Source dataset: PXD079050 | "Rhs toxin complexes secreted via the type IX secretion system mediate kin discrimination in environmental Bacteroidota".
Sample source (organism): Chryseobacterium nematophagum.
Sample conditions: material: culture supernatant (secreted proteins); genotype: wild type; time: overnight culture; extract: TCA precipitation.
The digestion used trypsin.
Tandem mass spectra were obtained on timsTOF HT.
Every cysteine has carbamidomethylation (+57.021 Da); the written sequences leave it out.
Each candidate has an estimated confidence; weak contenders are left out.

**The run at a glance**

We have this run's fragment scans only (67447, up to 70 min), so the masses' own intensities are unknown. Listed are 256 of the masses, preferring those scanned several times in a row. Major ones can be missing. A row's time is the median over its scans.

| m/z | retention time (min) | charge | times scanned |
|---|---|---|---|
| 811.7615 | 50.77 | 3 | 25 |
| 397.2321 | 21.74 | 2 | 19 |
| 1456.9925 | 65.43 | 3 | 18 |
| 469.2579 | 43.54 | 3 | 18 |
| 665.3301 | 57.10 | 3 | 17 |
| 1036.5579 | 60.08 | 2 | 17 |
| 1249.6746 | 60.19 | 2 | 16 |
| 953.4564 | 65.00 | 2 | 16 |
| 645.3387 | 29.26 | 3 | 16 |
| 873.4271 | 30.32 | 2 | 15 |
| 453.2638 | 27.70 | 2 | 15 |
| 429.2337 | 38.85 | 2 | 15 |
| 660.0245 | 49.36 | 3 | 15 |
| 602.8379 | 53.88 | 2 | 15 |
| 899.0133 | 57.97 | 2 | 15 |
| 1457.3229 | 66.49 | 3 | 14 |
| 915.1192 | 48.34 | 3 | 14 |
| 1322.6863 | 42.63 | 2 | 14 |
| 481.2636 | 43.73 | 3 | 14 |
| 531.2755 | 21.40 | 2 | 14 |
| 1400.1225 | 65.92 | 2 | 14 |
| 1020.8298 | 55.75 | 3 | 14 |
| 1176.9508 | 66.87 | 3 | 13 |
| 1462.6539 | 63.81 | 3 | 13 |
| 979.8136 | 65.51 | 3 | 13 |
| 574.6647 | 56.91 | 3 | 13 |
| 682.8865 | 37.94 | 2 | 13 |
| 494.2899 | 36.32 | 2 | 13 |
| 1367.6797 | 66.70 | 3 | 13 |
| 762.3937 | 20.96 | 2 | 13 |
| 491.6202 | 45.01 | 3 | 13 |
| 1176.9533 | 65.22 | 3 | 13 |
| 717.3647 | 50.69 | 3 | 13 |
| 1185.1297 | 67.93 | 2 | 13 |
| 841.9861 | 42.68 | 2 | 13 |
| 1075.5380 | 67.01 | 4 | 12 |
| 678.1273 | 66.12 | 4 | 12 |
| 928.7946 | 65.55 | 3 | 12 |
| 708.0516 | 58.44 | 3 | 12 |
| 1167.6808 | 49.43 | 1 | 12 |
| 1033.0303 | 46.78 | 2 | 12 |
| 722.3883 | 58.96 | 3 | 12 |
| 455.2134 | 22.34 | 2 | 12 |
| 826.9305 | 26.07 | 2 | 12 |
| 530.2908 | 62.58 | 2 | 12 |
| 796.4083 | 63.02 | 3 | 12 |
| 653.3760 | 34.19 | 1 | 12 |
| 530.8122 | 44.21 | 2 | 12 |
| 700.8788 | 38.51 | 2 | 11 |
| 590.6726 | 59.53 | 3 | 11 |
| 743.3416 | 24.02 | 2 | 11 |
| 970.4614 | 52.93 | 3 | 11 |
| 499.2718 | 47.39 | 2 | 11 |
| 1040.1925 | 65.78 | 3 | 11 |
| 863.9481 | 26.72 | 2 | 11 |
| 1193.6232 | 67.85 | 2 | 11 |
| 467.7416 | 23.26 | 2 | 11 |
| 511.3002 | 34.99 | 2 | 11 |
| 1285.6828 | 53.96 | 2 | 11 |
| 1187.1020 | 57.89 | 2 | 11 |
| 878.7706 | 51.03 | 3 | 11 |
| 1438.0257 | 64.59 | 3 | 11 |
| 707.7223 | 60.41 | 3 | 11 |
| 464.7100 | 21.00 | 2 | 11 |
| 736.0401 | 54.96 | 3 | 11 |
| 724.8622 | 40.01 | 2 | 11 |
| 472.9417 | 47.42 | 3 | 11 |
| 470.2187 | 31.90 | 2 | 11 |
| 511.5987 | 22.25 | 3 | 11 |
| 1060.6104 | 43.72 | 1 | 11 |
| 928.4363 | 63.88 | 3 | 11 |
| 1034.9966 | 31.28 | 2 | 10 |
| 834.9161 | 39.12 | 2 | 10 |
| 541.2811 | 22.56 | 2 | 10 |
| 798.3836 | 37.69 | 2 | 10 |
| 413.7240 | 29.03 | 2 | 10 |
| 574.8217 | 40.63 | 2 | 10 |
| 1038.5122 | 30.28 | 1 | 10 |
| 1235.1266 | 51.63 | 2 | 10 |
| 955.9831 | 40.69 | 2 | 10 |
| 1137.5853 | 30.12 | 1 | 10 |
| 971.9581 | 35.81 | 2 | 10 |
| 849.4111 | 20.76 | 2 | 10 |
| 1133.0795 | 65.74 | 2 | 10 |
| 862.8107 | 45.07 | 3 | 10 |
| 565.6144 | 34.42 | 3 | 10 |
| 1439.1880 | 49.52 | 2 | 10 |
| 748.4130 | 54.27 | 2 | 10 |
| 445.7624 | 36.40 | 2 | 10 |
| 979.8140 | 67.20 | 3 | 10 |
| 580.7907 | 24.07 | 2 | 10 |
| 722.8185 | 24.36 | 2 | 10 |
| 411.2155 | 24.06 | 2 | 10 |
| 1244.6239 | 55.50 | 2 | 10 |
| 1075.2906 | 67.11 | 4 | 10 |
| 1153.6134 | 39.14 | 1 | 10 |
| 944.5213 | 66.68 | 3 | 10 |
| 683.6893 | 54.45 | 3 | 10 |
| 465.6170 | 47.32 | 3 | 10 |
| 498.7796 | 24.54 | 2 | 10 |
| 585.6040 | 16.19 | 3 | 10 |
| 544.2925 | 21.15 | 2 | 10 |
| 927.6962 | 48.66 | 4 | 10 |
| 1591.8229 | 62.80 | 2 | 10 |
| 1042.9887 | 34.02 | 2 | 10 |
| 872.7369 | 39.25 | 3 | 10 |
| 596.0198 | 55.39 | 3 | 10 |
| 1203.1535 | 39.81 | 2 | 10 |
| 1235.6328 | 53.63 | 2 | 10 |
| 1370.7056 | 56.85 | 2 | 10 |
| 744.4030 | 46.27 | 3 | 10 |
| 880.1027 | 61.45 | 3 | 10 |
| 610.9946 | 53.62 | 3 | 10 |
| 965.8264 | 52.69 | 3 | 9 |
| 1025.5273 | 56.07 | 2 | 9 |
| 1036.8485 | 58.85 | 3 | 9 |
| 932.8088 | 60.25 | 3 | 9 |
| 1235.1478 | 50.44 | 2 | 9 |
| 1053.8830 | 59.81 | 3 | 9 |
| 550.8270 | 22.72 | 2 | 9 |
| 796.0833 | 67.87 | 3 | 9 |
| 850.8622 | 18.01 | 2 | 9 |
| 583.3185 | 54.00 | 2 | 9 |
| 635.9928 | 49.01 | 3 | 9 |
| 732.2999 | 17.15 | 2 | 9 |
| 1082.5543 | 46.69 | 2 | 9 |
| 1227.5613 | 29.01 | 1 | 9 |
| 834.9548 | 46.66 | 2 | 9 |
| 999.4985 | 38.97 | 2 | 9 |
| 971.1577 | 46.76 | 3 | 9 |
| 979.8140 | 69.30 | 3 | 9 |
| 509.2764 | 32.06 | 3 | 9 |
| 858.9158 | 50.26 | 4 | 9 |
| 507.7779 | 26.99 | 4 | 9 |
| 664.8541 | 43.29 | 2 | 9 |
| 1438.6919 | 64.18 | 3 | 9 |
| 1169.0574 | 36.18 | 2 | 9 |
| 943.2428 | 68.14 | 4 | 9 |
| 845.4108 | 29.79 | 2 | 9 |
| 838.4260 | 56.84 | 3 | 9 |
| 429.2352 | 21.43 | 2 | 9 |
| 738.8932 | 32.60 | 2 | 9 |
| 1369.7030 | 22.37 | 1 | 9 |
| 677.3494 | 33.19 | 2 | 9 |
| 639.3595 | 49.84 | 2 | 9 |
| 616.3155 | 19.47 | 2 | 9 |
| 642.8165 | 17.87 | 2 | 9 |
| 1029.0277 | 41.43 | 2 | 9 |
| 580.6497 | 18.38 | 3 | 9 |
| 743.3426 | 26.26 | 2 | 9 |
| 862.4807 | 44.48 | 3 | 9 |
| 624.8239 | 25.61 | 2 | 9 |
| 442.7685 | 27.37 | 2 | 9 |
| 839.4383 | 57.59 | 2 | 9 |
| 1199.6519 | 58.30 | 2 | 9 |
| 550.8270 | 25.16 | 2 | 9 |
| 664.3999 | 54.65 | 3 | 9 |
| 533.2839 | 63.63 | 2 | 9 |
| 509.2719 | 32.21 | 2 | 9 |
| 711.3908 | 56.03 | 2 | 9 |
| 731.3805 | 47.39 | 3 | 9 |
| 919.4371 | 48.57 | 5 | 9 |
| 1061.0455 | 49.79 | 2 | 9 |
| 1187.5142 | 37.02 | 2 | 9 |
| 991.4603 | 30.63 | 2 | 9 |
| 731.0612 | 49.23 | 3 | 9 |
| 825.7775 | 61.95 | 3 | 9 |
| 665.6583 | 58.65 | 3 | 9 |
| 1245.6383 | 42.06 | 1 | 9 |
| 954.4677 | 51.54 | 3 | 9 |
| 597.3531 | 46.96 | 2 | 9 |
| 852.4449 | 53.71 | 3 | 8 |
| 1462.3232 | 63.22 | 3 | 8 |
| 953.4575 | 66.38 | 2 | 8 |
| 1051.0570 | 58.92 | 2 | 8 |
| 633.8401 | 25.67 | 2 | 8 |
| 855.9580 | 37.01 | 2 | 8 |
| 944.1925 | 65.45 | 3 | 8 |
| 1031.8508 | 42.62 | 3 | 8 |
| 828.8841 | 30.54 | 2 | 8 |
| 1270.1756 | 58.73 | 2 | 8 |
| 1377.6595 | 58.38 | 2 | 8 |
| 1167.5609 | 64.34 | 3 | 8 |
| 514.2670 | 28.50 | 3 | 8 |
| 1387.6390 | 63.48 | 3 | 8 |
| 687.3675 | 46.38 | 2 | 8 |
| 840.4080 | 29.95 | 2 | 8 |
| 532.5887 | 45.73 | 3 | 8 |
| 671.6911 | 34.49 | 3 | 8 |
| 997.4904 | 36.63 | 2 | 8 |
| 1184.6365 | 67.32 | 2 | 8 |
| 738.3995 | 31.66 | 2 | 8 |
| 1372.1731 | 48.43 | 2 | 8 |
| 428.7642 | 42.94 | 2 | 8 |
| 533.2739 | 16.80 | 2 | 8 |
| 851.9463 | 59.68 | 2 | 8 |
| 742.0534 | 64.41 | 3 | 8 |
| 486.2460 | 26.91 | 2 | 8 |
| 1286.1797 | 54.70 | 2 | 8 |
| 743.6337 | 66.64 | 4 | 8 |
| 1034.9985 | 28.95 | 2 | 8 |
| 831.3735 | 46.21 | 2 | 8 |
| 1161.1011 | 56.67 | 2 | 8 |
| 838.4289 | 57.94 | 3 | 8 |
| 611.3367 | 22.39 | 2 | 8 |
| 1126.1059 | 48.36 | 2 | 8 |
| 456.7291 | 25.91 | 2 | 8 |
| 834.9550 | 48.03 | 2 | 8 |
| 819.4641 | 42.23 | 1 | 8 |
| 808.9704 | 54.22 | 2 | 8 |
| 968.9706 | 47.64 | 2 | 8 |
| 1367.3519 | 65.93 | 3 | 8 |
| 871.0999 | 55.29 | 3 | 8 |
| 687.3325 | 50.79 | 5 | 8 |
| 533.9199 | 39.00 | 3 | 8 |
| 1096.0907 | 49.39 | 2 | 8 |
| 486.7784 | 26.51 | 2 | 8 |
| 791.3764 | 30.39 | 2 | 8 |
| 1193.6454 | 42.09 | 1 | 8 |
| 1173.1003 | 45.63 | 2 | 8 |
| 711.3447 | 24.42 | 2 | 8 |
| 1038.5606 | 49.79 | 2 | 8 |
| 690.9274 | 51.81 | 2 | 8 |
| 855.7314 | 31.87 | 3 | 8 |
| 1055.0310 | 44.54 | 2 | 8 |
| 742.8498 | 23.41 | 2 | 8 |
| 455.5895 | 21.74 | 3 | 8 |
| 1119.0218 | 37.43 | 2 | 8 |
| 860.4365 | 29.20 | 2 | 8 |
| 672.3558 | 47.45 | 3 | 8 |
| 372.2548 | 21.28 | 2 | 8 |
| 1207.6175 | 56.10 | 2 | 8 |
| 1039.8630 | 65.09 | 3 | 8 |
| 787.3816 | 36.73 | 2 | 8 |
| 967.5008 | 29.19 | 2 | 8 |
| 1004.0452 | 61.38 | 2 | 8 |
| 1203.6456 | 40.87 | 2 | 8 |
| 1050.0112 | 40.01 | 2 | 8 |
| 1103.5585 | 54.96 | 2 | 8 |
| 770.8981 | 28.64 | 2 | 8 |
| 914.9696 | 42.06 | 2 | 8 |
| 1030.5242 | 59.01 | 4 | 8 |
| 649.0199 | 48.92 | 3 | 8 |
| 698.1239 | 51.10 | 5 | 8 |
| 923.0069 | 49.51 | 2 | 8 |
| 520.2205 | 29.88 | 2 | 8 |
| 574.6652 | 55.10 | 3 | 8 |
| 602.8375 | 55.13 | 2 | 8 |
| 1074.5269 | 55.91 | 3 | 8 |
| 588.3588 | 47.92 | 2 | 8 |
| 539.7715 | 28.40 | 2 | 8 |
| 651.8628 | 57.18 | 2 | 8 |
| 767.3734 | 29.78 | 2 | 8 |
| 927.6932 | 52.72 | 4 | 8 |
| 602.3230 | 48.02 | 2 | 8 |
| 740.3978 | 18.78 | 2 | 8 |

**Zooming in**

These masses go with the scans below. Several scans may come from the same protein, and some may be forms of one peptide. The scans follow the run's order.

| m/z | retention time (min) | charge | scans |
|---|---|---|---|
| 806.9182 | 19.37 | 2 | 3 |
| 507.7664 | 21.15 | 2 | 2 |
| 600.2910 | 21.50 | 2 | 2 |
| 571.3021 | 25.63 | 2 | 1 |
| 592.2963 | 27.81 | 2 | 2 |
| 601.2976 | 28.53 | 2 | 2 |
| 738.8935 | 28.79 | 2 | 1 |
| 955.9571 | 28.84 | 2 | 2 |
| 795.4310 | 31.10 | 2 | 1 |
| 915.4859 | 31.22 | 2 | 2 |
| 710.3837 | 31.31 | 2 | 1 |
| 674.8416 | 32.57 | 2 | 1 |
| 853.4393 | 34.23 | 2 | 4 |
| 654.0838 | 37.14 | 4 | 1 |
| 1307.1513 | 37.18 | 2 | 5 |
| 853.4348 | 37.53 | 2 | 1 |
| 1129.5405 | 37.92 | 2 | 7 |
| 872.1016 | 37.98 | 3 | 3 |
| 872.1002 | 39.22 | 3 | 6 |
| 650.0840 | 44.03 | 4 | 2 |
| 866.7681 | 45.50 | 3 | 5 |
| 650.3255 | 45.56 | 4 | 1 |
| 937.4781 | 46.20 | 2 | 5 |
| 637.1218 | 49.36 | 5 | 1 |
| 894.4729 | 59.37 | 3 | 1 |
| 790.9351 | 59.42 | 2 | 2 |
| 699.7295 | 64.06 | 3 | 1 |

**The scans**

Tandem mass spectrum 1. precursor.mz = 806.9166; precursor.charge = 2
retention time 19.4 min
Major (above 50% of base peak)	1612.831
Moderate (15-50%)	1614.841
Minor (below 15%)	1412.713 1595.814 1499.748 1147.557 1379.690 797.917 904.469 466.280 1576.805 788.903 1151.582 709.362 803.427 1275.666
Assignments:
m/z 803.427: y_7
m/z 904.469: y_8
m/z 1147.557: y_10
m/z 1275.666: y_11
m/z 1412.713: y_12
m/z 1499.748: y_13
m/z 466.280: b_4
m/z 709.362: b_6
m/z 1379.690: b_12
m/z 797.917: precursor-H2O++
m/z 1612.831: precursor
Candidate peptides:
* ISHKNETLNDLNSK (99%)

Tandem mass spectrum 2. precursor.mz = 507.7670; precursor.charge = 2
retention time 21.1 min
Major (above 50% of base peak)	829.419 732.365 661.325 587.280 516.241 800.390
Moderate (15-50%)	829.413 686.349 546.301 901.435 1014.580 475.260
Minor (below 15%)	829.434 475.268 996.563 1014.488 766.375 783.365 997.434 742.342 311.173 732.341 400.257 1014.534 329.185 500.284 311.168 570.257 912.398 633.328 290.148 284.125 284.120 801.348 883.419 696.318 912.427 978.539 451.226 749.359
Assignments:
m/z 290.148: y_2
m/z 516.241: y_4
m/z 587.280: y_5
m/z 686.349: y_6
m/z 800.390: y_7
m/z 901.435: y_8
m/z 451.226: y_8++
m/z 329.185: b_3
m/z 570.257: y_5-NH3
m/z 783.365: y_7-NH3
m/z 883.419: y_8-H2O
m/z 311.173: b_3-H2O
Candidate peptides:
* LTNVAPEDR (99%)

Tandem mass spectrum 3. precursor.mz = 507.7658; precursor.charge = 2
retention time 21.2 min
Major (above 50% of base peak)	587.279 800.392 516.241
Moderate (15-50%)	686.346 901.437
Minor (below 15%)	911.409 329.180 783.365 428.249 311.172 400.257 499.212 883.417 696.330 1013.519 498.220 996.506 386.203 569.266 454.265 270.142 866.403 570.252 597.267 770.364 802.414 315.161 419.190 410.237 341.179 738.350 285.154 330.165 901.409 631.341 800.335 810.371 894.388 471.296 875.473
Same precursor as scan 2 and at about the same time. The peaks in common include that scan's b_3, y_4, y_5, y_6, y_7 and y_8.
Assignments:
m/z 419.190: y_3
m/z 516.241: y_4
m/z 587.279: y_5
m/z 686.346: y_6
m/z 800.392: y_7
m/z 901.437: y_8
m/z 329.180: b_3
m/z 428.249: b_4
m/z 499.212: y_4-NH3
m/z 569.266: y_5-H2O
m/z 570.252: y_5-NH3
m/z 783.365: y_7-NH3
m/z 883.417: y_8-H2O
m/z 311.172: b_3-H2O
m/z 410.237: b_4-H2O
m/z 400.257: a_4
m/z 285.154: internal NVA
m/z 386.203: internal TNVA
Candidate peptides:
* LTNVAPEDR (99%)

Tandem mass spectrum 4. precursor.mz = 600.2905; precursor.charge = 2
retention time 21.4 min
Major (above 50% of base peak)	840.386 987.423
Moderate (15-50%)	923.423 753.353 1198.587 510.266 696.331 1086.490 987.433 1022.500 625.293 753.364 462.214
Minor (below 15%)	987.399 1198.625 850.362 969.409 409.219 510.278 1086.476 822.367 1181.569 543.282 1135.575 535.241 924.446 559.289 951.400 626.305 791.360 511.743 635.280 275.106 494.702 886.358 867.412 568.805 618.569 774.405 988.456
Assignments:
m/z 409.219: y_3
m/z 510.266: y_4
m/z 625.293: y_5
m/z 696.331: y_6
m/z 753.353: y_7
m/z 840.386: y_8
m/z 987.423: y_9
m/z 1086.490: y_10
m/z 791.360: b_8
m/z 822.367: y_8-H2O
m/z 923.423: y_9-CH4SO
m/z 969.409: y_9-H2O
Candidate peptides:
* IVM[+15.9949]SGADTYAR (99%)

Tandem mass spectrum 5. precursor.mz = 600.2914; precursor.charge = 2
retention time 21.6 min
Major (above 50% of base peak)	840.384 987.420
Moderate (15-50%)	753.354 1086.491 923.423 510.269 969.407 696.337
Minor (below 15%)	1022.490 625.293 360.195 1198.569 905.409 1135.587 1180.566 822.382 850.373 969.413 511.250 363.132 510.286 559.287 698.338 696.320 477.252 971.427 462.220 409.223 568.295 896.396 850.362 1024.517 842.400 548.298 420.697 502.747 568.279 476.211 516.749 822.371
Same precursor as scan 4 and at about the same time. The peaks in common include that scan's y_3, y_4, y_5, y_6, y_7, y_8, y_9 and y_10.
Assignments:
m/z 409.223: y_3
m/z 510.269: y_4
m/z 625.293: y_5
m/z 696.337: y_6
m/z 753.354: y_7
m/z 840.384: y_8
m/z 420.697: y_8++
m/z 987.420: y_9
m/z 1086.491: y_10
m/z 360.195: b_3
m/z 822.371: y_8-H2O
m/z 923.423: y_9-CH4SO
m/z 969.407: y_9-H2O
m/z 1022.490: y_10-CH4SO
m/z 568.295: precursor-CH4SO++
m/z 363.132: internal M[+15.9949]SGA
Candidate peptides:
* IVM[+15.9949]SGADTYAR (99%)

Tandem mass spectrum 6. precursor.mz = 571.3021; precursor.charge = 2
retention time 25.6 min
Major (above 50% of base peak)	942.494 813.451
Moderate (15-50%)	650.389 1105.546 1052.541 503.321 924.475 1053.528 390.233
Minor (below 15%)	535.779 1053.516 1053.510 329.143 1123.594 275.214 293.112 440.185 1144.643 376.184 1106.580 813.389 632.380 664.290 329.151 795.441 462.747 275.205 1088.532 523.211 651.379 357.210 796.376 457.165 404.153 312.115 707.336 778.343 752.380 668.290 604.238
Assignments:
m/z 275.205: y_2
m/z 390.233: y_3
m/z 503.321: y_4
m/z 650.389: y_5
m/z 813.451: y_6
m/z 942.494: y_7
m/z 535.779: y_8++
m/z 329.143: b_3
m/z 632.380: y_5-H2O
m/z 795.441: y_6-H2O
m/z 924.475: y_7-H2O
m/z 462.747: y_7-H2O++
m/z 1052.541: y_8-H2O
m/z 1053.528: y_8-NH3
m/z 312.115: b_3-NH3
m/z 293.112: internal EY
m/z 357.210: internal LDK
m/z 376.184: internal FLD
Candidate peptides:
* AQEYFLDKK (99%)

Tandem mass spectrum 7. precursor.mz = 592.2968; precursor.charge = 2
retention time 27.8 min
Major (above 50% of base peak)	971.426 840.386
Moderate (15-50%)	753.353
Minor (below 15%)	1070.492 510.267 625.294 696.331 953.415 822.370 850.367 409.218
Compared with scan 4, this peptide measures about 15.99 Da lighter. The peaks in common include scan 4's y_3, y_4, y_5, y_6, y_7 and y_8. Shifted by that mass: that scan's y_9 to 971.426, y_10 to 1070.492.
Assignments:
m/z 409.218: y_3
m/z 510.267: y_4
m/z 625.294: y_5
m/z 696.331: y_6
m/z 753.353: y_7
m/z 840.386: y_8
m/z 971.426: y_9
m/z 1070.492: y_10
m/z 822.370: y_8-H2O
m/z 953.415: y_9-H2O
Candidate peptides:
* IVMSGADTYAR (99%)

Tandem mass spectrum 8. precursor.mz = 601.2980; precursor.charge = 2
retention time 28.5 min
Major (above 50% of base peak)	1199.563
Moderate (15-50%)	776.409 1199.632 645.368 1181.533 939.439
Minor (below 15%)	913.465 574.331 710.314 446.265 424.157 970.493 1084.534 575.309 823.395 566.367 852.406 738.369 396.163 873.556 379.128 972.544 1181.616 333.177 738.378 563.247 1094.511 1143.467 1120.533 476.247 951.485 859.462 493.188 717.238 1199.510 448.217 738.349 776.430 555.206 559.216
Assignments:
m/z 448.217: y_4
m/z 563.247: y_5
m/z 710.314: y_6
m/z 823.395: y_7
m/z 951.485: y_8
m/z 476.247: y_8++
Candidate peptides:
* SYKIFDESGR (90%)

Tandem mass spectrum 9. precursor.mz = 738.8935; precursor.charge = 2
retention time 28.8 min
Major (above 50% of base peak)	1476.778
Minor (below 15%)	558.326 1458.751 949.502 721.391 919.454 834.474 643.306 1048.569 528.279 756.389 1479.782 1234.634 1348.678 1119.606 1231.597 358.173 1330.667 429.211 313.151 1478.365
Assignments:
m/z 558.326: y_5
m/z 721.391: y_6
m/z 834.474: y_7
m/z 949.502: y_8
m/z 1048.569: y_9
m/z 1119.606: y_10
m/z 1234.634: y_11
m/z 1348.678: y_12
m/z 358.173: b_3
m/z 429.211: b_4
m/z 528.279: b_5
m/z 643.306: b_6
m/z 756.389: b_7
m/z 919.454: b_8
m/z 1231.597: b_11
m/z 1330.667: b_12
m/z 313.151: b_6-H2O++
m/z 1476.778: precursor
Candidate peptides:
* KNDAVDIYPSQVK (99%)

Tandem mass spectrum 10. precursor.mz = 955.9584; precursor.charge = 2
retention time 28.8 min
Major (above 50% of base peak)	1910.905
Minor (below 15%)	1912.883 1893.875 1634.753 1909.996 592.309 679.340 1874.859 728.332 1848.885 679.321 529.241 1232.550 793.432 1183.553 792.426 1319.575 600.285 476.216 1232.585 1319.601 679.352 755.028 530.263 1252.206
Assignments:
m/z 592.309: y_5
m/z 679.340: y_6
m/z 792.426: y_7
m/z 1634.753: y_14
m/z 529.241: b_4
m/z 600.285: b_5
m/z 728.332: b_6
m/z 1319.601: b_11
m/z 1910.905: precursor
Candidate peptides:
* YLHDAQNNYISPYQGK (90%)

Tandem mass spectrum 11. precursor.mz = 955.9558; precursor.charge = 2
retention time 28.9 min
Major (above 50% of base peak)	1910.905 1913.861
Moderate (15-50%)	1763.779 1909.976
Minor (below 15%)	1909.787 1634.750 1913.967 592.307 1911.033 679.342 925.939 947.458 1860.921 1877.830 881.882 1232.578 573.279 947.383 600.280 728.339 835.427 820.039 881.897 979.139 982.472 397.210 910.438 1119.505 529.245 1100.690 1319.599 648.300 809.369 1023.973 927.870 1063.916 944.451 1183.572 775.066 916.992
Same precursor as scan 10 and at about the same time. The peaks in common include scan 10's b_4, b_5, b_6, b_11, y_5, y_6 and y_14.
Assignments:
m/z 592.307: y_5
m/z 679.342: y_6
m/z 1183.572: y_10
m/z 1634.750: y_14
m/z 529.245: b_4
m/z 600.280: b_5
m/z 728.339: b_6
m/z 1119.505: b_9
m/z 1232.578: b_10
m/z 1319.599: b_11
m/z 809.369: y_14-NH3++
m/z 947.458: precursor-NH3++
m/z 1910.905: precursor
Candidate peptides:
* YLHDAQNNYISPYQGK (90%)

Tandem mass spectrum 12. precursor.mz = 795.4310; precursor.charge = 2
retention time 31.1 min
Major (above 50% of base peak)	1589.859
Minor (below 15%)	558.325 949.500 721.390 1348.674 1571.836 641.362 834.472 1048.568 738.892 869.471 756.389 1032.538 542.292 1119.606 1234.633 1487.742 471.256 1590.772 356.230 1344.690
Relative to scan 9, this peptide measures about 113.08 Da heavier. The peaks in common include scan 9's y_5, y_6, y_7, y_8, y_9, y_10, y_11 and y_12. Moved by the same mass: scan 9's b_3 to 471.256 (b_4 here), b_4 to 542.292 (b_5 here), b_5 to 641.362 (b_6 here), b_6 to 756.389 (b_7 here), b_7 to 869.471 (b_8 here).
Assignments:
m/z 558.325: y_5
m/z 721.390: y_6
m/z 834.472: y_7
m/z 949.500: y_8
m/z 1048.568: y_9
m/z 1119.606: y_10
m/z 1234.633: y_11
m/z 1348.674: y_12
m/z 738.892: y_13++
m/z 356.230: b_3
m/z 471.256: b_4
m/z 542.292: b_5
m/z 641.362: b_6
m/z 756.389: b_7
m/z 869.471: b_8
m/z 1032.538: b_9
m/z 1344.690: b_12
m/z 1589.859: precursor
Candidate peptides:
* LKNDAVDIYPSQVK (99%)

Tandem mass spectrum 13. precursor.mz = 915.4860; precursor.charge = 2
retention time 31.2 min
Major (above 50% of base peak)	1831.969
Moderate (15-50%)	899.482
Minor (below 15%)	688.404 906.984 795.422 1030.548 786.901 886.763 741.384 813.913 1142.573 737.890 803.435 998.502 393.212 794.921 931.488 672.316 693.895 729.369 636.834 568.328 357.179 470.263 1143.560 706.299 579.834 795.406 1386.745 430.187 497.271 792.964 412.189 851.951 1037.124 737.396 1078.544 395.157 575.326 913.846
Assignments:
m/z 575.326: y_5
m/z 688.404: y_6
m/z 803.435: y_7
m/z 931.488: y_8
m/z 1030.548: y_9
m/z 579.834: y_10++
m/z 1386.745: y_12
m/z 693.895: y_12++
m/z 737.396: y_13++
m/z 794.921: y_14++
m/z 357.179: b_4
m/z 672.316: b_7
m/z 899.482: b_9
m/z 1142.573: b_11
m/z 813.913: b_15++
m/z 430.187: y_4-NH3
m/z 906.984: precursor-NH3++
m/z 795.422: y_14++ 13C
Candidate peptides:
* GALDSVEKVQDLKNEGK (99%)

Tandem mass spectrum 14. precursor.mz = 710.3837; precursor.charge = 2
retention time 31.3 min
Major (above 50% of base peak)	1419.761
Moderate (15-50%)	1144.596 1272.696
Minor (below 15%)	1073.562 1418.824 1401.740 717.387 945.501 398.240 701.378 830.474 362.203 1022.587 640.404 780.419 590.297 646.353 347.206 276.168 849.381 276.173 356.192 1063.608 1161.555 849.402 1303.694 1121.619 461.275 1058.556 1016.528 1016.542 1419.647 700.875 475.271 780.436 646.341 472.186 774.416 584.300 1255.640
Assignments:
m/z 362.203: y_4
m/z 461.275: y_5
m/z 646.353: y_7
m/z 717.387: y_8
m/z 830.474: y_9
m/z 945.501: y_10
m/z 1016.542: y_11
m/z 1073.562: y_12
m/z 1144.596: y_13
m/z 1272.696: y_14
m/z 276.168: b_2
m/z 347.206: b_3
m/z 475.271: b_5
m/z 590.297: b_6
m/z 774.416: b_8
m/z 1058.556: b_11
m/z 1255.640: b_14-H2O
m/z 701.378: precursor-H2O++
m/z 1419.761: precursor
m/z 356.192: internal ANAV
Candidate peptides:
* FKAGADLANAVSGAK (99%)

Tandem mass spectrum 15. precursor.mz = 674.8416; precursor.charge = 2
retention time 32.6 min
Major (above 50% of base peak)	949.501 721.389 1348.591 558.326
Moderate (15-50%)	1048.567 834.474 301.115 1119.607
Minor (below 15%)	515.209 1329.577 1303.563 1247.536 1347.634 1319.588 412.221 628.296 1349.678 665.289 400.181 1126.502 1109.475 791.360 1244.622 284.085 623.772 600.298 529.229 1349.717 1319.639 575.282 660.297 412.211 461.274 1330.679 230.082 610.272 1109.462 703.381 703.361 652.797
Against scan 9, this peptide measures about 128.10 Da lighter. Shared peaks include that scan's y_5, y_6, y_7, y_8, y_9 and y_10. Moved by the same mass: that scan's b_4 to 301.115 (b_3 here), b_5 to 400.181 (b_4 here), b_6 to 515.209 (b_5 here), b_7 to 628.296 (b_6 here), b_8 to 791.360 (b_7 here).
Assignments:
m/z 461.274: y_4
m/z 558.326: y_5
m/z 721.389: y_6
m/z 834.474: y_7
m/z 949.501: y_8
m/z 1048.567: y_9
m/z 1119.607: y_10
m/z 301.115: b_3
m/z 400.181: b_4
m/z 515.209: b_5
m/z 628.296: b_6
m/z 791.360: b_7
m/z 703.381: y_6-H2O
m/z 284.085: b_3-NH3
m/z 600.298: a_6
m/z 412.221: internal PSQV
Candidate peptides:
* NDAVDIYPSQVK (99%)

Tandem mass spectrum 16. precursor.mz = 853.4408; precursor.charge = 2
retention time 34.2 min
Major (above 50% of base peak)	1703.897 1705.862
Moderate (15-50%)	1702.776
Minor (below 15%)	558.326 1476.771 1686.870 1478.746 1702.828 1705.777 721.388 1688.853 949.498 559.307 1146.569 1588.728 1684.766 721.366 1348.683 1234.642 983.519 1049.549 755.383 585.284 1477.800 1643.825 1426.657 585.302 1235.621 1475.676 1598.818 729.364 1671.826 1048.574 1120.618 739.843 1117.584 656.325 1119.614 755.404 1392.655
Assignments:
m/z 558.326: y_5
m/z 721.388: y_6
m/z 949.498: y_8
m/z 1048.574: y_9
m/z 1119.614: y_10
m/z 1234.642: y_11
m/z 1348.683: y_12
m/z 1476.771: y_13
m/z 1120.618: y_10 13C
Candidate peptides:
* N[+0.9840]LKNDAVDIYPSQVK with an M+1 precursor (55%)

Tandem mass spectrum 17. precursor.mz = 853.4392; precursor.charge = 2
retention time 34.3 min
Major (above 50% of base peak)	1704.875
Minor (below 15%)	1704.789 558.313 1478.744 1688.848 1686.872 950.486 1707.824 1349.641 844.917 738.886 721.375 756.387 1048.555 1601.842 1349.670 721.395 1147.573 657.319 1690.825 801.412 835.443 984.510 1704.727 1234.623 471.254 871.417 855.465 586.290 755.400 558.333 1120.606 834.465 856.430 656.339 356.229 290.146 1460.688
Assignments:
m/z 558.333: y_5
m/z 721.395: y_6
m/z 834.465: y_7
m/z 1048.555: y_9
m/z 1234.623: y_11
m/z 1349.670: y_12
m/z 356.229: b_3
m/z 471.254: b_4
m/z 586.290: b_5
m/z 657.319: b_6
m/z 756.387: b_7
m/z 871.417: b_8
m/z 984.510: b_9
m/z 1147.573: b_10
m/z 1704.875: precursor
Candidate peptides:
* NLKN[+0.9840]DAVDIYPSQVK with an M+1 precursor (70%)
* NLKN[+0.9840]DAVDIYPSQ[+0.9840]VK (20%)
The 1 Da shift has two readings: isotope or deamidation.

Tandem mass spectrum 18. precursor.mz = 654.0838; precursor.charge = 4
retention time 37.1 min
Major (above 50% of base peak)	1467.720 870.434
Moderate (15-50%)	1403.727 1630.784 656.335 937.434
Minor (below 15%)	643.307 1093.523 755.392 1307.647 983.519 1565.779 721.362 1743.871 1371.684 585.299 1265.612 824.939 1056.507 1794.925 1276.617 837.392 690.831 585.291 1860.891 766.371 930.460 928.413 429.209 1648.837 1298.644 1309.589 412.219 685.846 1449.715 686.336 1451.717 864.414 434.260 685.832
Assignments:
m/z 434.260: y_4
m/z 928.413: y_8
m/z 1056.507: y_9
m/z 685.832: y_12++
m/z 1467.720: y_13
m/z 1630.784: y_14
m/z 1743.871: y_15
m/z 585.299: b_5
m/z 656.335: b_6
m/z 870.434: b_8
m/z 983.519: b_9
m/z 864.414: y_8-CH4SO
m/z 1265.612: y_11-H2O
m/z 1403.727: y_13-CH4SO
m/z 1449.715: y_13-H2O
m/z 412.219: internal PSQV
m/z 429.209: internal KNDA
m/z 686.336: y_12++ 13C
Candidate peptides:
* NLKNDAVDIYPSQVKDM[+15.9949]MTISSK (50%)
* NLKNDAVDIYPSQVKDMM[+15.9949]TISSK (40%)
The peaks do not settle the modification site.

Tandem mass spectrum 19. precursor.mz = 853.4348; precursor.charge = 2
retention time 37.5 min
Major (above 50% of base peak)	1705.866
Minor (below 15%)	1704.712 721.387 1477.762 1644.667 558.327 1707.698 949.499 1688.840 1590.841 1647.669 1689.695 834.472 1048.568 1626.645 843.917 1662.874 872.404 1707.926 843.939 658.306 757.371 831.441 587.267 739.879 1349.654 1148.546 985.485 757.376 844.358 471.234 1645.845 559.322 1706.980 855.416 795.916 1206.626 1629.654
Against scan 12, this peptide measures about 116.01 Da heavier. Shared peaks include scan 12's y_5, y_6, y_7, y_8 and y_9. Moved by the same mass: scan 12's b_4 to 587.267 (b_5 here), b_5 to 658.306 (b_6 here), b_6 to 757.371 (b_7 here), b_7 to 872.404 (b_8 here), b_8 to 985.485 (b_9 here).
Assignments:
m/z 558.327: y_5
m/z 721.387: y_6
m/z 834.472: y_7
m/z 949.499: y_8
m/z 1048.568: y_9
m/z 1349.654: y_12
m/z 1477.762: y_13
m/z 1590.841: y_14
m/z 795.916: y_14++
m/z 587.267: b_5
m/z 658.306: b_6
m/z 757.371: b_7
m/z 872.404: b_8
m/z 985.485: b_9
m/z 1148.546: b_10
m/z 1705.866: precursor
Candidate peptides:
* N[+0.9840]LKN[+0.9840]DAVDIYPSQVK (99%)

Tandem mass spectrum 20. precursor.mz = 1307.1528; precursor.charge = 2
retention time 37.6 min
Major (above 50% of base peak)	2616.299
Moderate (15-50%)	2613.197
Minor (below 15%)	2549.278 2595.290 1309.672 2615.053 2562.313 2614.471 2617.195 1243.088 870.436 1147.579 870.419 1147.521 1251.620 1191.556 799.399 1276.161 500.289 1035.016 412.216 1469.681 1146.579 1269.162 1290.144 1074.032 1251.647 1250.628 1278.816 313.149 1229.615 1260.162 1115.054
Assignments:
m/z 870.436: b_8
m/z 1146.579: b_10
Candidate peptides:
* NLKNDAVDIYPSQVKDM[+15.9949]MTISSK (30%)
* NLKNDAVDIYPSQVKDMM[+15.9949]TISSK (30%)
The peaks do not settle the modification site.

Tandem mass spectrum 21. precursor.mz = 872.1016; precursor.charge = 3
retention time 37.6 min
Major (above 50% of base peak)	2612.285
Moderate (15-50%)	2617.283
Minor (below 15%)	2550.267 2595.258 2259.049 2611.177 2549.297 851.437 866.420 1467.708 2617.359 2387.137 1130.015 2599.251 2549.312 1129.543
Assignments:
m/z 1467.708: y_13
m/z 2259.049: y_20
m/z 1130.015: y_20++
m/z 2387.137: y_21
m/z 1129.543: b_10-H2O
m/z 866.420: precursor-NH3+++
Candidate peptides:
* NLKN[+0.9840]DAVDIYPSQVKDM[+15.9949]MTISSK (20%)
* NLKN[+0.9840]DAVDIYPSQVKDMM[+15.9949]TISSK (20%)
* NLKNDAVDIYPSQVKDM[+15.9949]MTISSK with an M+1 precursor (10%)

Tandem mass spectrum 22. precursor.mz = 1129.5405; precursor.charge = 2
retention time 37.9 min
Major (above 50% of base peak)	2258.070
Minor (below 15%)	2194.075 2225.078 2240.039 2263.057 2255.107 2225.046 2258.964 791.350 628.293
Assignments:
m/z 628.293: b_6
m/z 791.350: b_7
m/z 2258.070: precursor
Candidate peptides:
* NDAVDIYPSQVKDM[+15.9949]MTISSK (30%)
* NDAVDIYPSQVKDMM[+15.9949]TISSK (30%)
The peaks do not settle the modification site.

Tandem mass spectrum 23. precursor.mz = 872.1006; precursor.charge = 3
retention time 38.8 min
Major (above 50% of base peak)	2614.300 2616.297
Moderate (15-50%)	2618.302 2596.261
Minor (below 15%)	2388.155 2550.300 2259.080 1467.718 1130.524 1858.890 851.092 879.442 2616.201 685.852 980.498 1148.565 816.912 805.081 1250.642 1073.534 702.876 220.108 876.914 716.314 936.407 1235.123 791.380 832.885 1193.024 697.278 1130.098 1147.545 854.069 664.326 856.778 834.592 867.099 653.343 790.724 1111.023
Assignments:
m/z 1467.718: y_13
m/z 1858.890: y_16
m/z 2259.080: y_20
m/z 1250.642: y_22++
m/z 1147.545: b_10
m/z 664.326: y_6-H2O
m/z 1130.524: b_10-NH3
Candidate peptides:
* NLKN[+0.9840]DAVDIYPSQVKDMM[+15.9949]TISSK (15%)
* NLKN[+0.9840]DAVDIYPSQVKDM[+15.9949]MTISSK (10%)
The peaks do not settle the modification site.

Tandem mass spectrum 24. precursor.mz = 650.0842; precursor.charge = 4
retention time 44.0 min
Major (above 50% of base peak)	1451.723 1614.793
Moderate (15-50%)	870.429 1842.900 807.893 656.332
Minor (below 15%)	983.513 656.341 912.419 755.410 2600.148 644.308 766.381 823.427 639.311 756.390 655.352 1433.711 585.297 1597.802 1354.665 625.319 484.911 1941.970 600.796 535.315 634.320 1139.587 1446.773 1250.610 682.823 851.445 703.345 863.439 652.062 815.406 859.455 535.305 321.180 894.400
Assignments:
m/z 321.180: y_3
m/z 535.305: y_5
m/z 912.419: y_8
m/z 1139.587: y_10
m/z 634.320: y_11++
m/z 1354.665: y_12
m/z 1451.723: y_13
m/z 1614.793: y_14
m/z 807.893: y_14++
m/z 1842.900: y_16
m/z 1941.970: y_17
m/z 585.297: b_5
m/z 656.332: b_6
m/z 755.410: b_7
m/z 870.429: b_8
m/z 983.513: b_9
m/z 894.400: y_8-H2O
m/z 1250.610: y_11-NH3
m/z 625.319: y_11-H2O++
m/z 1433.711: y_13-H2O
m/z 639.311: b_6-NH3
Candidate peptides:
* NLKNDAVDIYPSQVKDMMTISSK (99%)

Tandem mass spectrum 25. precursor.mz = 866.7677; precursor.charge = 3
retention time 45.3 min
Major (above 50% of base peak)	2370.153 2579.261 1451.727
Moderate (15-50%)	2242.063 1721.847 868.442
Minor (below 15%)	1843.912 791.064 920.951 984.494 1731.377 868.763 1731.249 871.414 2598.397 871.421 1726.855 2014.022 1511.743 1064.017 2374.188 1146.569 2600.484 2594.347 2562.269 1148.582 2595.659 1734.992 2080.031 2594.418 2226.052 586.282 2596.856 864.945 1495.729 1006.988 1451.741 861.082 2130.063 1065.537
Assignments:
m/z 1451.727: y_13
m/z 1006.988: y_18++
m/z 586.282: b_5
m/z 871.414: b_8
m/z 984.494: b_9
m/z 2226.052: y_20-NH3
m/z 861.082: precursor-NH3+++
Candidate peptides:
* NLKN[+0.9840]DAVDIYPSQVKDMMTISSK (30%)
* N[+0.9840]LKNDAVDIYPSQVKDMMTISSK (25%)
The peaks do not settle the modification site.

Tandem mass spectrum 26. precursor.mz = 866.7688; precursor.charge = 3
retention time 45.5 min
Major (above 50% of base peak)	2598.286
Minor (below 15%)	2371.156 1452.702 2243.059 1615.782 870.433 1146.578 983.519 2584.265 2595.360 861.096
Assignments:
m/z 1452.702: y_13
m/z 1615.782: y_14
m/z 2243.059: y_20
m/z 2371.156: y_21
m/z 870.433: b_8
m/z 983.519: b_9
m/z 1146.578: b_10
m/z 861.096: precursor-NH3+++
m/z 2598.286: precursor
Candidate peptides:
* NLKNDAVDIYPSQ[+0.9840]VKDMMTISSK (50%)

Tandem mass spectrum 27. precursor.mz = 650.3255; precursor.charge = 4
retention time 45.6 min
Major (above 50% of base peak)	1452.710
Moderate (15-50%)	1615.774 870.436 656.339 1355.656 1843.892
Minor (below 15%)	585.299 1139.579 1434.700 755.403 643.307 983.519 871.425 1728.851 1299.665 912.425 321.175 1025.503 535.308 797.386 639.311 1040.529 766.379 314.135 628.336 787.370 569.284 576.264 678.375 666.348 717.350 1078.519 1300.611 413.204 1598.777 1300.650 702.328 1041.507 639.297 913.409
Compared with scan 24, this peptide measures about 0.97 Da heavier. The peaks in common include scan 24's b_6, b_7, b_8, b_9, y_3, y_5, y_8 and y_10. Moved by the same mass: scan 24's y_12 to 1355.656, y_13 to 1452.710, y_14 to 1615.774, y_16 to 1843.892.
Assignments:
m/z 321.175: y_3
m/z 535.308: y_5
m/z 666.348: y_6
m/z 797.386: y_7
m/z 912.425: y_8
m/z 1040.529: y_9
m/z 1139.579: y_10
m/z 1355.656: y_12
m/z 1452.710: y_13
m/z 1615.774: y_14
m/z 1728.851: y_15
m/z 1843.892: y_16
m/z 585.299: b_5
m/z 656.339: b_6
m/z 755.403: b_7
m/z 870.436: b_8
m/z 983.519: b_9
m/z 1434.700: y_13-H2O
m/z 639.311: b_6-NH3
m/z 314.135: internal PSQ[+0.9840]
m/z 413.204: internal PSQ[+0.9840]V
Candidate peptides:
* NLKNDAVDIYPSQ[+0.9840]VKDMMTISSK (95%)

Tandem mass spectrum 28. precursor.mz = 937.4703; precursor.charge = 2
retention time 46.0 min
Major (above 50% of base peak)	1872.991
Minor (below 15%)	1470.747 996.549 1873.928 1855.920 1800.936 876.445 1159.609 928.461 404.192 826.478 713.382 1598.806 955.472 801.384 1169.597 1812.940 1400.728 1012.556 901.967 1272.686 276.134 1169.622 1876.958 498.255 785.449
Assignments:
m/z 498.255: y_4
m/z 955.472: y_9
m/z 1169.597: y_11
m/z 1470.747: y_14
m/z 1598.806: y_15
m/z 276.134: b_2
m/z 404.192: b_3
m/z 928.461: precursor-H2O++
m/z 1873.928: precursor
Candidate peptides:
* QFQPGFTLGETAVSYTK (90%)

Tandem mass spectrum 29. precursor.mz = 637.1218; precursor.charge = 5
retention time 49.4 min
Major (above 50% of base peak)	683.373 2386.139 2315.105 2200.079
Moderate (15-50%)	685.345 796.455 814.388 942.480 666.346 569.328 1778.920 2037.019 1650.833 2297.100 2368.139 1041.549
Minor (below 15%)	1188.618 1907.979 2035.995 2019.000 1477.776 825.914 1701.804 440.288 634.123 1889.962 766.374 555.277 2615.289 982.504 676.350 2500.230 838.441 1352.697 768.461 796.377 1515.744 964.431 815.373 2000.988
Assignments:
m/z 685.345: y_5
m/z 814.388: y_6
m/z 942.480: y_7
m/z 1041.549: y_8
m/z 1188.618: y_9
m/z 676.350: y_10++
m/z 1650.833: y_13
m/z 825.914: y_13++
m/z 1778.920: y_14
m/z 1907.979: y_15
m/z 2037.019: y_16
m/z 2200.079: y_17
m/z 2315.105: y_18
m/z 2386.139: y_19
m/z 440.288: b_4
m/z 569.328: b_5
m/z 683.373: b_6
m/z 796.455: b_7
m/z 766.374: b_13++
m/z 796.377: y_6-H2O
m/z 1889.962: y_15-H2O
m/z 2019.000: y_16-H2O
m/z 2297.100: y_18-H2O
m/z 2368.139: y_19-H2O
m/z 666.346: b_6-NH3
m/z 768.461: a_7
m/z 555.277: internal PTIEN
Candidate peptides:
* KPTIENIADYEEKGLEYFVKEPEHFR (99%)

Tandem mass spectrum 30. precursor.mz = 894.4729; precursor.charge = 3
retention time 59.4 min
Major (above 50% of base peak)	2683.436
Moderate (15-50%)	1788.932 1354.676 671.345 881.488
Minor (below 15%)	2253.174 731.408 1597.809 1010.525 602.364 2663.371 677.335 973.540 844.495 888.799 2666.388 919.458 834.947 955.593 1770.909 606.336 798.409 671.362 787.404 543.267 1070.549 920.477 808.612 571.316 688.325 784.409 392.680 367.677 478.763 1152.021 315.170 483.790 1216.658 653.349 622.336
Assignments:
m/z 602.364: y_5
m/z 731.408: y_6
m/z 844.495: y_7
m/z 973.540: y_8
m/z 2253.174: y_19
m/z 671.345: b_6
m/z 881.488: b_8
m/z 1010.525: b_9
m/z 677.335: b_12++
m/z 798.409: b_14++
m/z 919.458: b_16++
m/z 478.763: y_8-NH3++
m/z 653.349: b_6-H2O
m/z 888.799: precursor-NH3+++
Candidate peptides:
* NTRGELPIEVEDLEIEIEGLEKR (90%)

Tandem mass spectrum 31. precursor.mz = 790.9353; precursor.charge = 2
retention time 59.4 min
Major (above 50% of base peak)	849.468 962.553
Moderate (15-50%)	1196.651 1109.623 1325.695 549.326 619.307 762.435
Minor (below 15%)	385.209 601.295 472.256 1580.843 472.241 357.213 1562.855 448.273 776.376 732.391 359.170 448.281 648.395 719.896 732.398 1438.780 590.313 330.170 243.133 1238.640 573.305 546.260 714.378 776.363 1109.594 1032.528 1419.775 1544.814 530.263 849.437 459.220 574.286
Assignments:
m/z 448.273: y_4
m/z 549.326: y_5
m/z 648.395: y_6
m/z 762.435: y_7
m/z 849.468: y_8
m/z 962.553: y_9
m/z 1109.623: y_10
m/z 1196.651: y_11
m/z 1325.695: y_12
m/z 1438.780: y_13
m/z 719.896: y_13++
m/z 385.209: b_4
m/z 472.241: b_5
m/z 619.307: b_6
m/z 732.391: b_7
m/z 1032.528: b_10
m/z 590.313: y_11-NH3++
m/z 601.295: b_6-H2O
m/z 714.378: b_7-H2O
m/z 357.213: a_4
m/z 243.133: internal LE
Candidate peptides:
* AALESFISNVTSTLK (99%)

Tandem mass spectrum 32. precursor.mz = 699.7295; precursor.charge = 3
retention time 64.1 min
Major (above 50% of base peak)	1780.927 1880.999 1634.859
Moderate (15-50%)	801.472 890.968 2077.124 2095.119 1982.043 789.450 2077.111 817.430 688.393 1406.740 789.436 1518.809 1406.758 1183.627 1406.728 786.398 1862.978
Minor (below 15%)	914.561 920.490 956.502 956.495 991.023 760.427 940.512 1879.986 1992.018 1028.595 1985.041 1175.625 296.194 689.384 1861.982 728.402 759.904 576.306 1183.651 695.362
Assignments:
m/z 688.393: y_6
m/z 801.472: y_7
m/z 914.561: y_8
m/z 1028.595: y_9
m/z 786.398: b_7
m/z 956.502: b_9
m/z 1183.627: b_11
Candidate peptides:
* EVSKENVLGINIIDLLAEK (90%)
Probably co-isolated: LTVFDISGKNVMTQNVTVK/3 at m/z 698.71, with b_5 576.306, b_6 689.384, y_7 789.450, y_8 920.490, b_13 1406.728, y_16 1780.927, y_17 1879.986

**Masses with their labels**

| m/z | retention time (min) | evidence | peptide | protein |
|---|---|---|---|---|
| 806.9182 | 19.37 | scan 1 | ISHKNETLNDLNSK | Zinc ribbon domain protein (A0A3M7TI79) |
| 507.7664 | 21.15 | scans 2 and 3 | LTNVAPEDR | DUF4325 domain-containing protein (A0A3M7LGL7) |
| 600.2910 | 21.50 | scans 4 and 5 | IVM[+15.9949]SGADTYAR | T9SS C-terminal target domain-containing protein (A0A3M7L5X6) |
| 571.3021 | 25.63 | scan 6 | AQEYFLDKK | DUF4325 domain-containing protein (A0A3M7LGL7) |
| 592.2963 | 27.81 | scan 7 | IVMSGADTYAR | T9SS C-terminal target domain-containing protein (A0A3M7L5X6) |
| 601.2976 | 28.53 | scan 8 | SYKIFDESGR | a variant or close relative of T9SS C-terminal target domain-containing protein (A0A3M7L5X6) |
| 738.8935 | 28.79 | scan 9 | KNDAVDIYPSQVK | T9SS C-terminal target domain-containing protein (A0A3M7L5X6) |
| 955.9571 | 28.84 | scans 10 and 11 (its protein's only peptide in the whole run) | YLHDAQNNYISPYQGK | Uncharacterized protein (A0A3M7LD27) (rests on one peptide) |
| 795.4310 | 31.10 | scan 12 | LKNDAVDIYPSQVK | T9SS C-terminal target domain-containing protein (A0A3M7L5X6) |
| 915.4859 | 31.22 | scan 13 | GALDSVEKVQDLKNEGK | Ferredoxin--NADP reductase (A0A3M7LAA7) |
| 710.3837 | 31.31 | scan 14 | FKAGADLANAVSGAK | HU family DNA-binding protein (A0A3M7L9K9) |
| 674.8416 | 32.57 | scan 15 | NDAVDIYPSQVK | T9SS C-terminal target domain-containing protein (A0A3M7L5X6) |
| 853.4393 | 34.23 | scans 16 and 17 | NLKN[+0.9840]DAVDIYPSQVK with an M+1 precursor (uncertain) | T9SS C-terminal target domain-containing protein (A0A3M7L5X6) |
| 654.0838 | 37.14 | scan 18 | NLKNDAVDIYPSQVKDM[+15.9949]MTISSK (site uncertain) | T9SS C-terminal target domain-containing protein (A0A3M7L5X6) |
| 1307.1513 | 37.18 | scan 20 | NLKNDAVDIYPSQVKDM[+15.9949]MTISSK (only a guess) | T9SS C-terminal target domain-containing protein (A0A3M7L5X6), if the peptide is right |
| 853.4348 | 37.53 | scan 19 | N[+0.9840]LKN[+0.9840]DAVDIYPSQVK | T9SS C-terminal target domain-containing protein (A0A3M7L5X6) |
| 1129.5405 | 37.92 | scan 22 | NDAVDIYPSQVKDM[+15.9949]MTISSK (only a guess) | T9SS C-terminal target domain-containing protein (A0A3M7L5X6), if the peptide is right |
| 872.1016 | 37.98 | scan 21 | NLKN[+0.9840]DAVDIYPSQVKDM[+15.9949]MTISSK (only a guess) | T9SS C-terminal target domain-containing protein (A0A3M7L5X6), if the peptide is right |
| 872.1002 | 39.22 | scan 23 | NLKN[+0.9840]DAVDIYPSQVKDMM[+15.9949]TISSK (only a guess) | T9SS C-terminal target domain-containing protein (A0A3M7L5X6), if the peptide is right |
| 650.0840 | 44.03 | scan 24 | NLKNDAVDIYPSQVKDMMTISSK | T9SS C-terminal target domain-containing protein (A0A3M7L5X6) |
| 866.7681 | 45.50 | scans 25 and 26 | NLKNDAVDIYPSQ[+0.9840]VKDMMTISSK (only a guess) | T9SS C-terminal target domain-containing protein (A0A3M7L5X6), if the peptide is right |
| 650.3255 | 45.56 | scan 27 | NLKNDAVDIYPSQ[+0.9840]VKDMMTISSK | T9SS C-terminal target domain-containing protein (A0A3M7L5X6) |
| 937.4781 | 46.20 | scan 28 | QFQPGFTLGETAVSYTK | Ferredoxin--NADP reductase (A0A3M7LAA7) |
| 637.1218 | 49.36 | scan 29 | KPTIENIADYEEKGLEYFVKEPEHFR | Ferredoxin--NADP reductase (A0A3M7LAA7) |
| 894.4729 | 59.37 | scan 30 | NTRGELPIEVEDLEIEIEGLEKR | Zinc ribbon domain protein (A0A3M7TI79) |
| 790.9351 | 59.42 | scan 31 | AALESFISNVTSTLK | HU family DNA-binding protein (A0A3M7L9K9) |
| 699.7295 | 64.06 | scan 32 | EVSKENVLGINIIDLLAEK | tyrS |

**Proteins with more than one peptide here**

- Scans 1 and 30: 2 peptides of Zinc ribbon domain protein (D1631_13110, A0A3M7TI79). These scans cover residues 31-53 and 126-139 of its 258 residues.
- Scans 2, 3 and 6: 2 peptides of DUF4325 domain-containing protein (D1632_00180, A0A3M7LGL7). These scans cover residues 81-89 and 99-107 of its 117 residues.
- Scans 4, 5, 7, 8, 9, 12, 15, 17, 18, 19, 24 and 27: 7 peptides of T9SS C-terminal target domain-containing protein (D1632_17685, A0A3M7L5X6) or of its close relatives. Scans 16, 20, 21, 22, 23, 25 and 26 may belong here too.
- Scans 13, 28 and 29: 3 peptides of Ferredoxin--NADP reductase (D1632_15235, A0A3M7LAA7). These scans cover residues 75-91, 125-150 and 188-204 of its 351 residues.
- Scans 14 and 31: 2 peptides of HU family DNA-binding protein (D1631_06595, A0A3M7L9K9). These scans cover residues 23-37 and 80-94 of its 96 residues.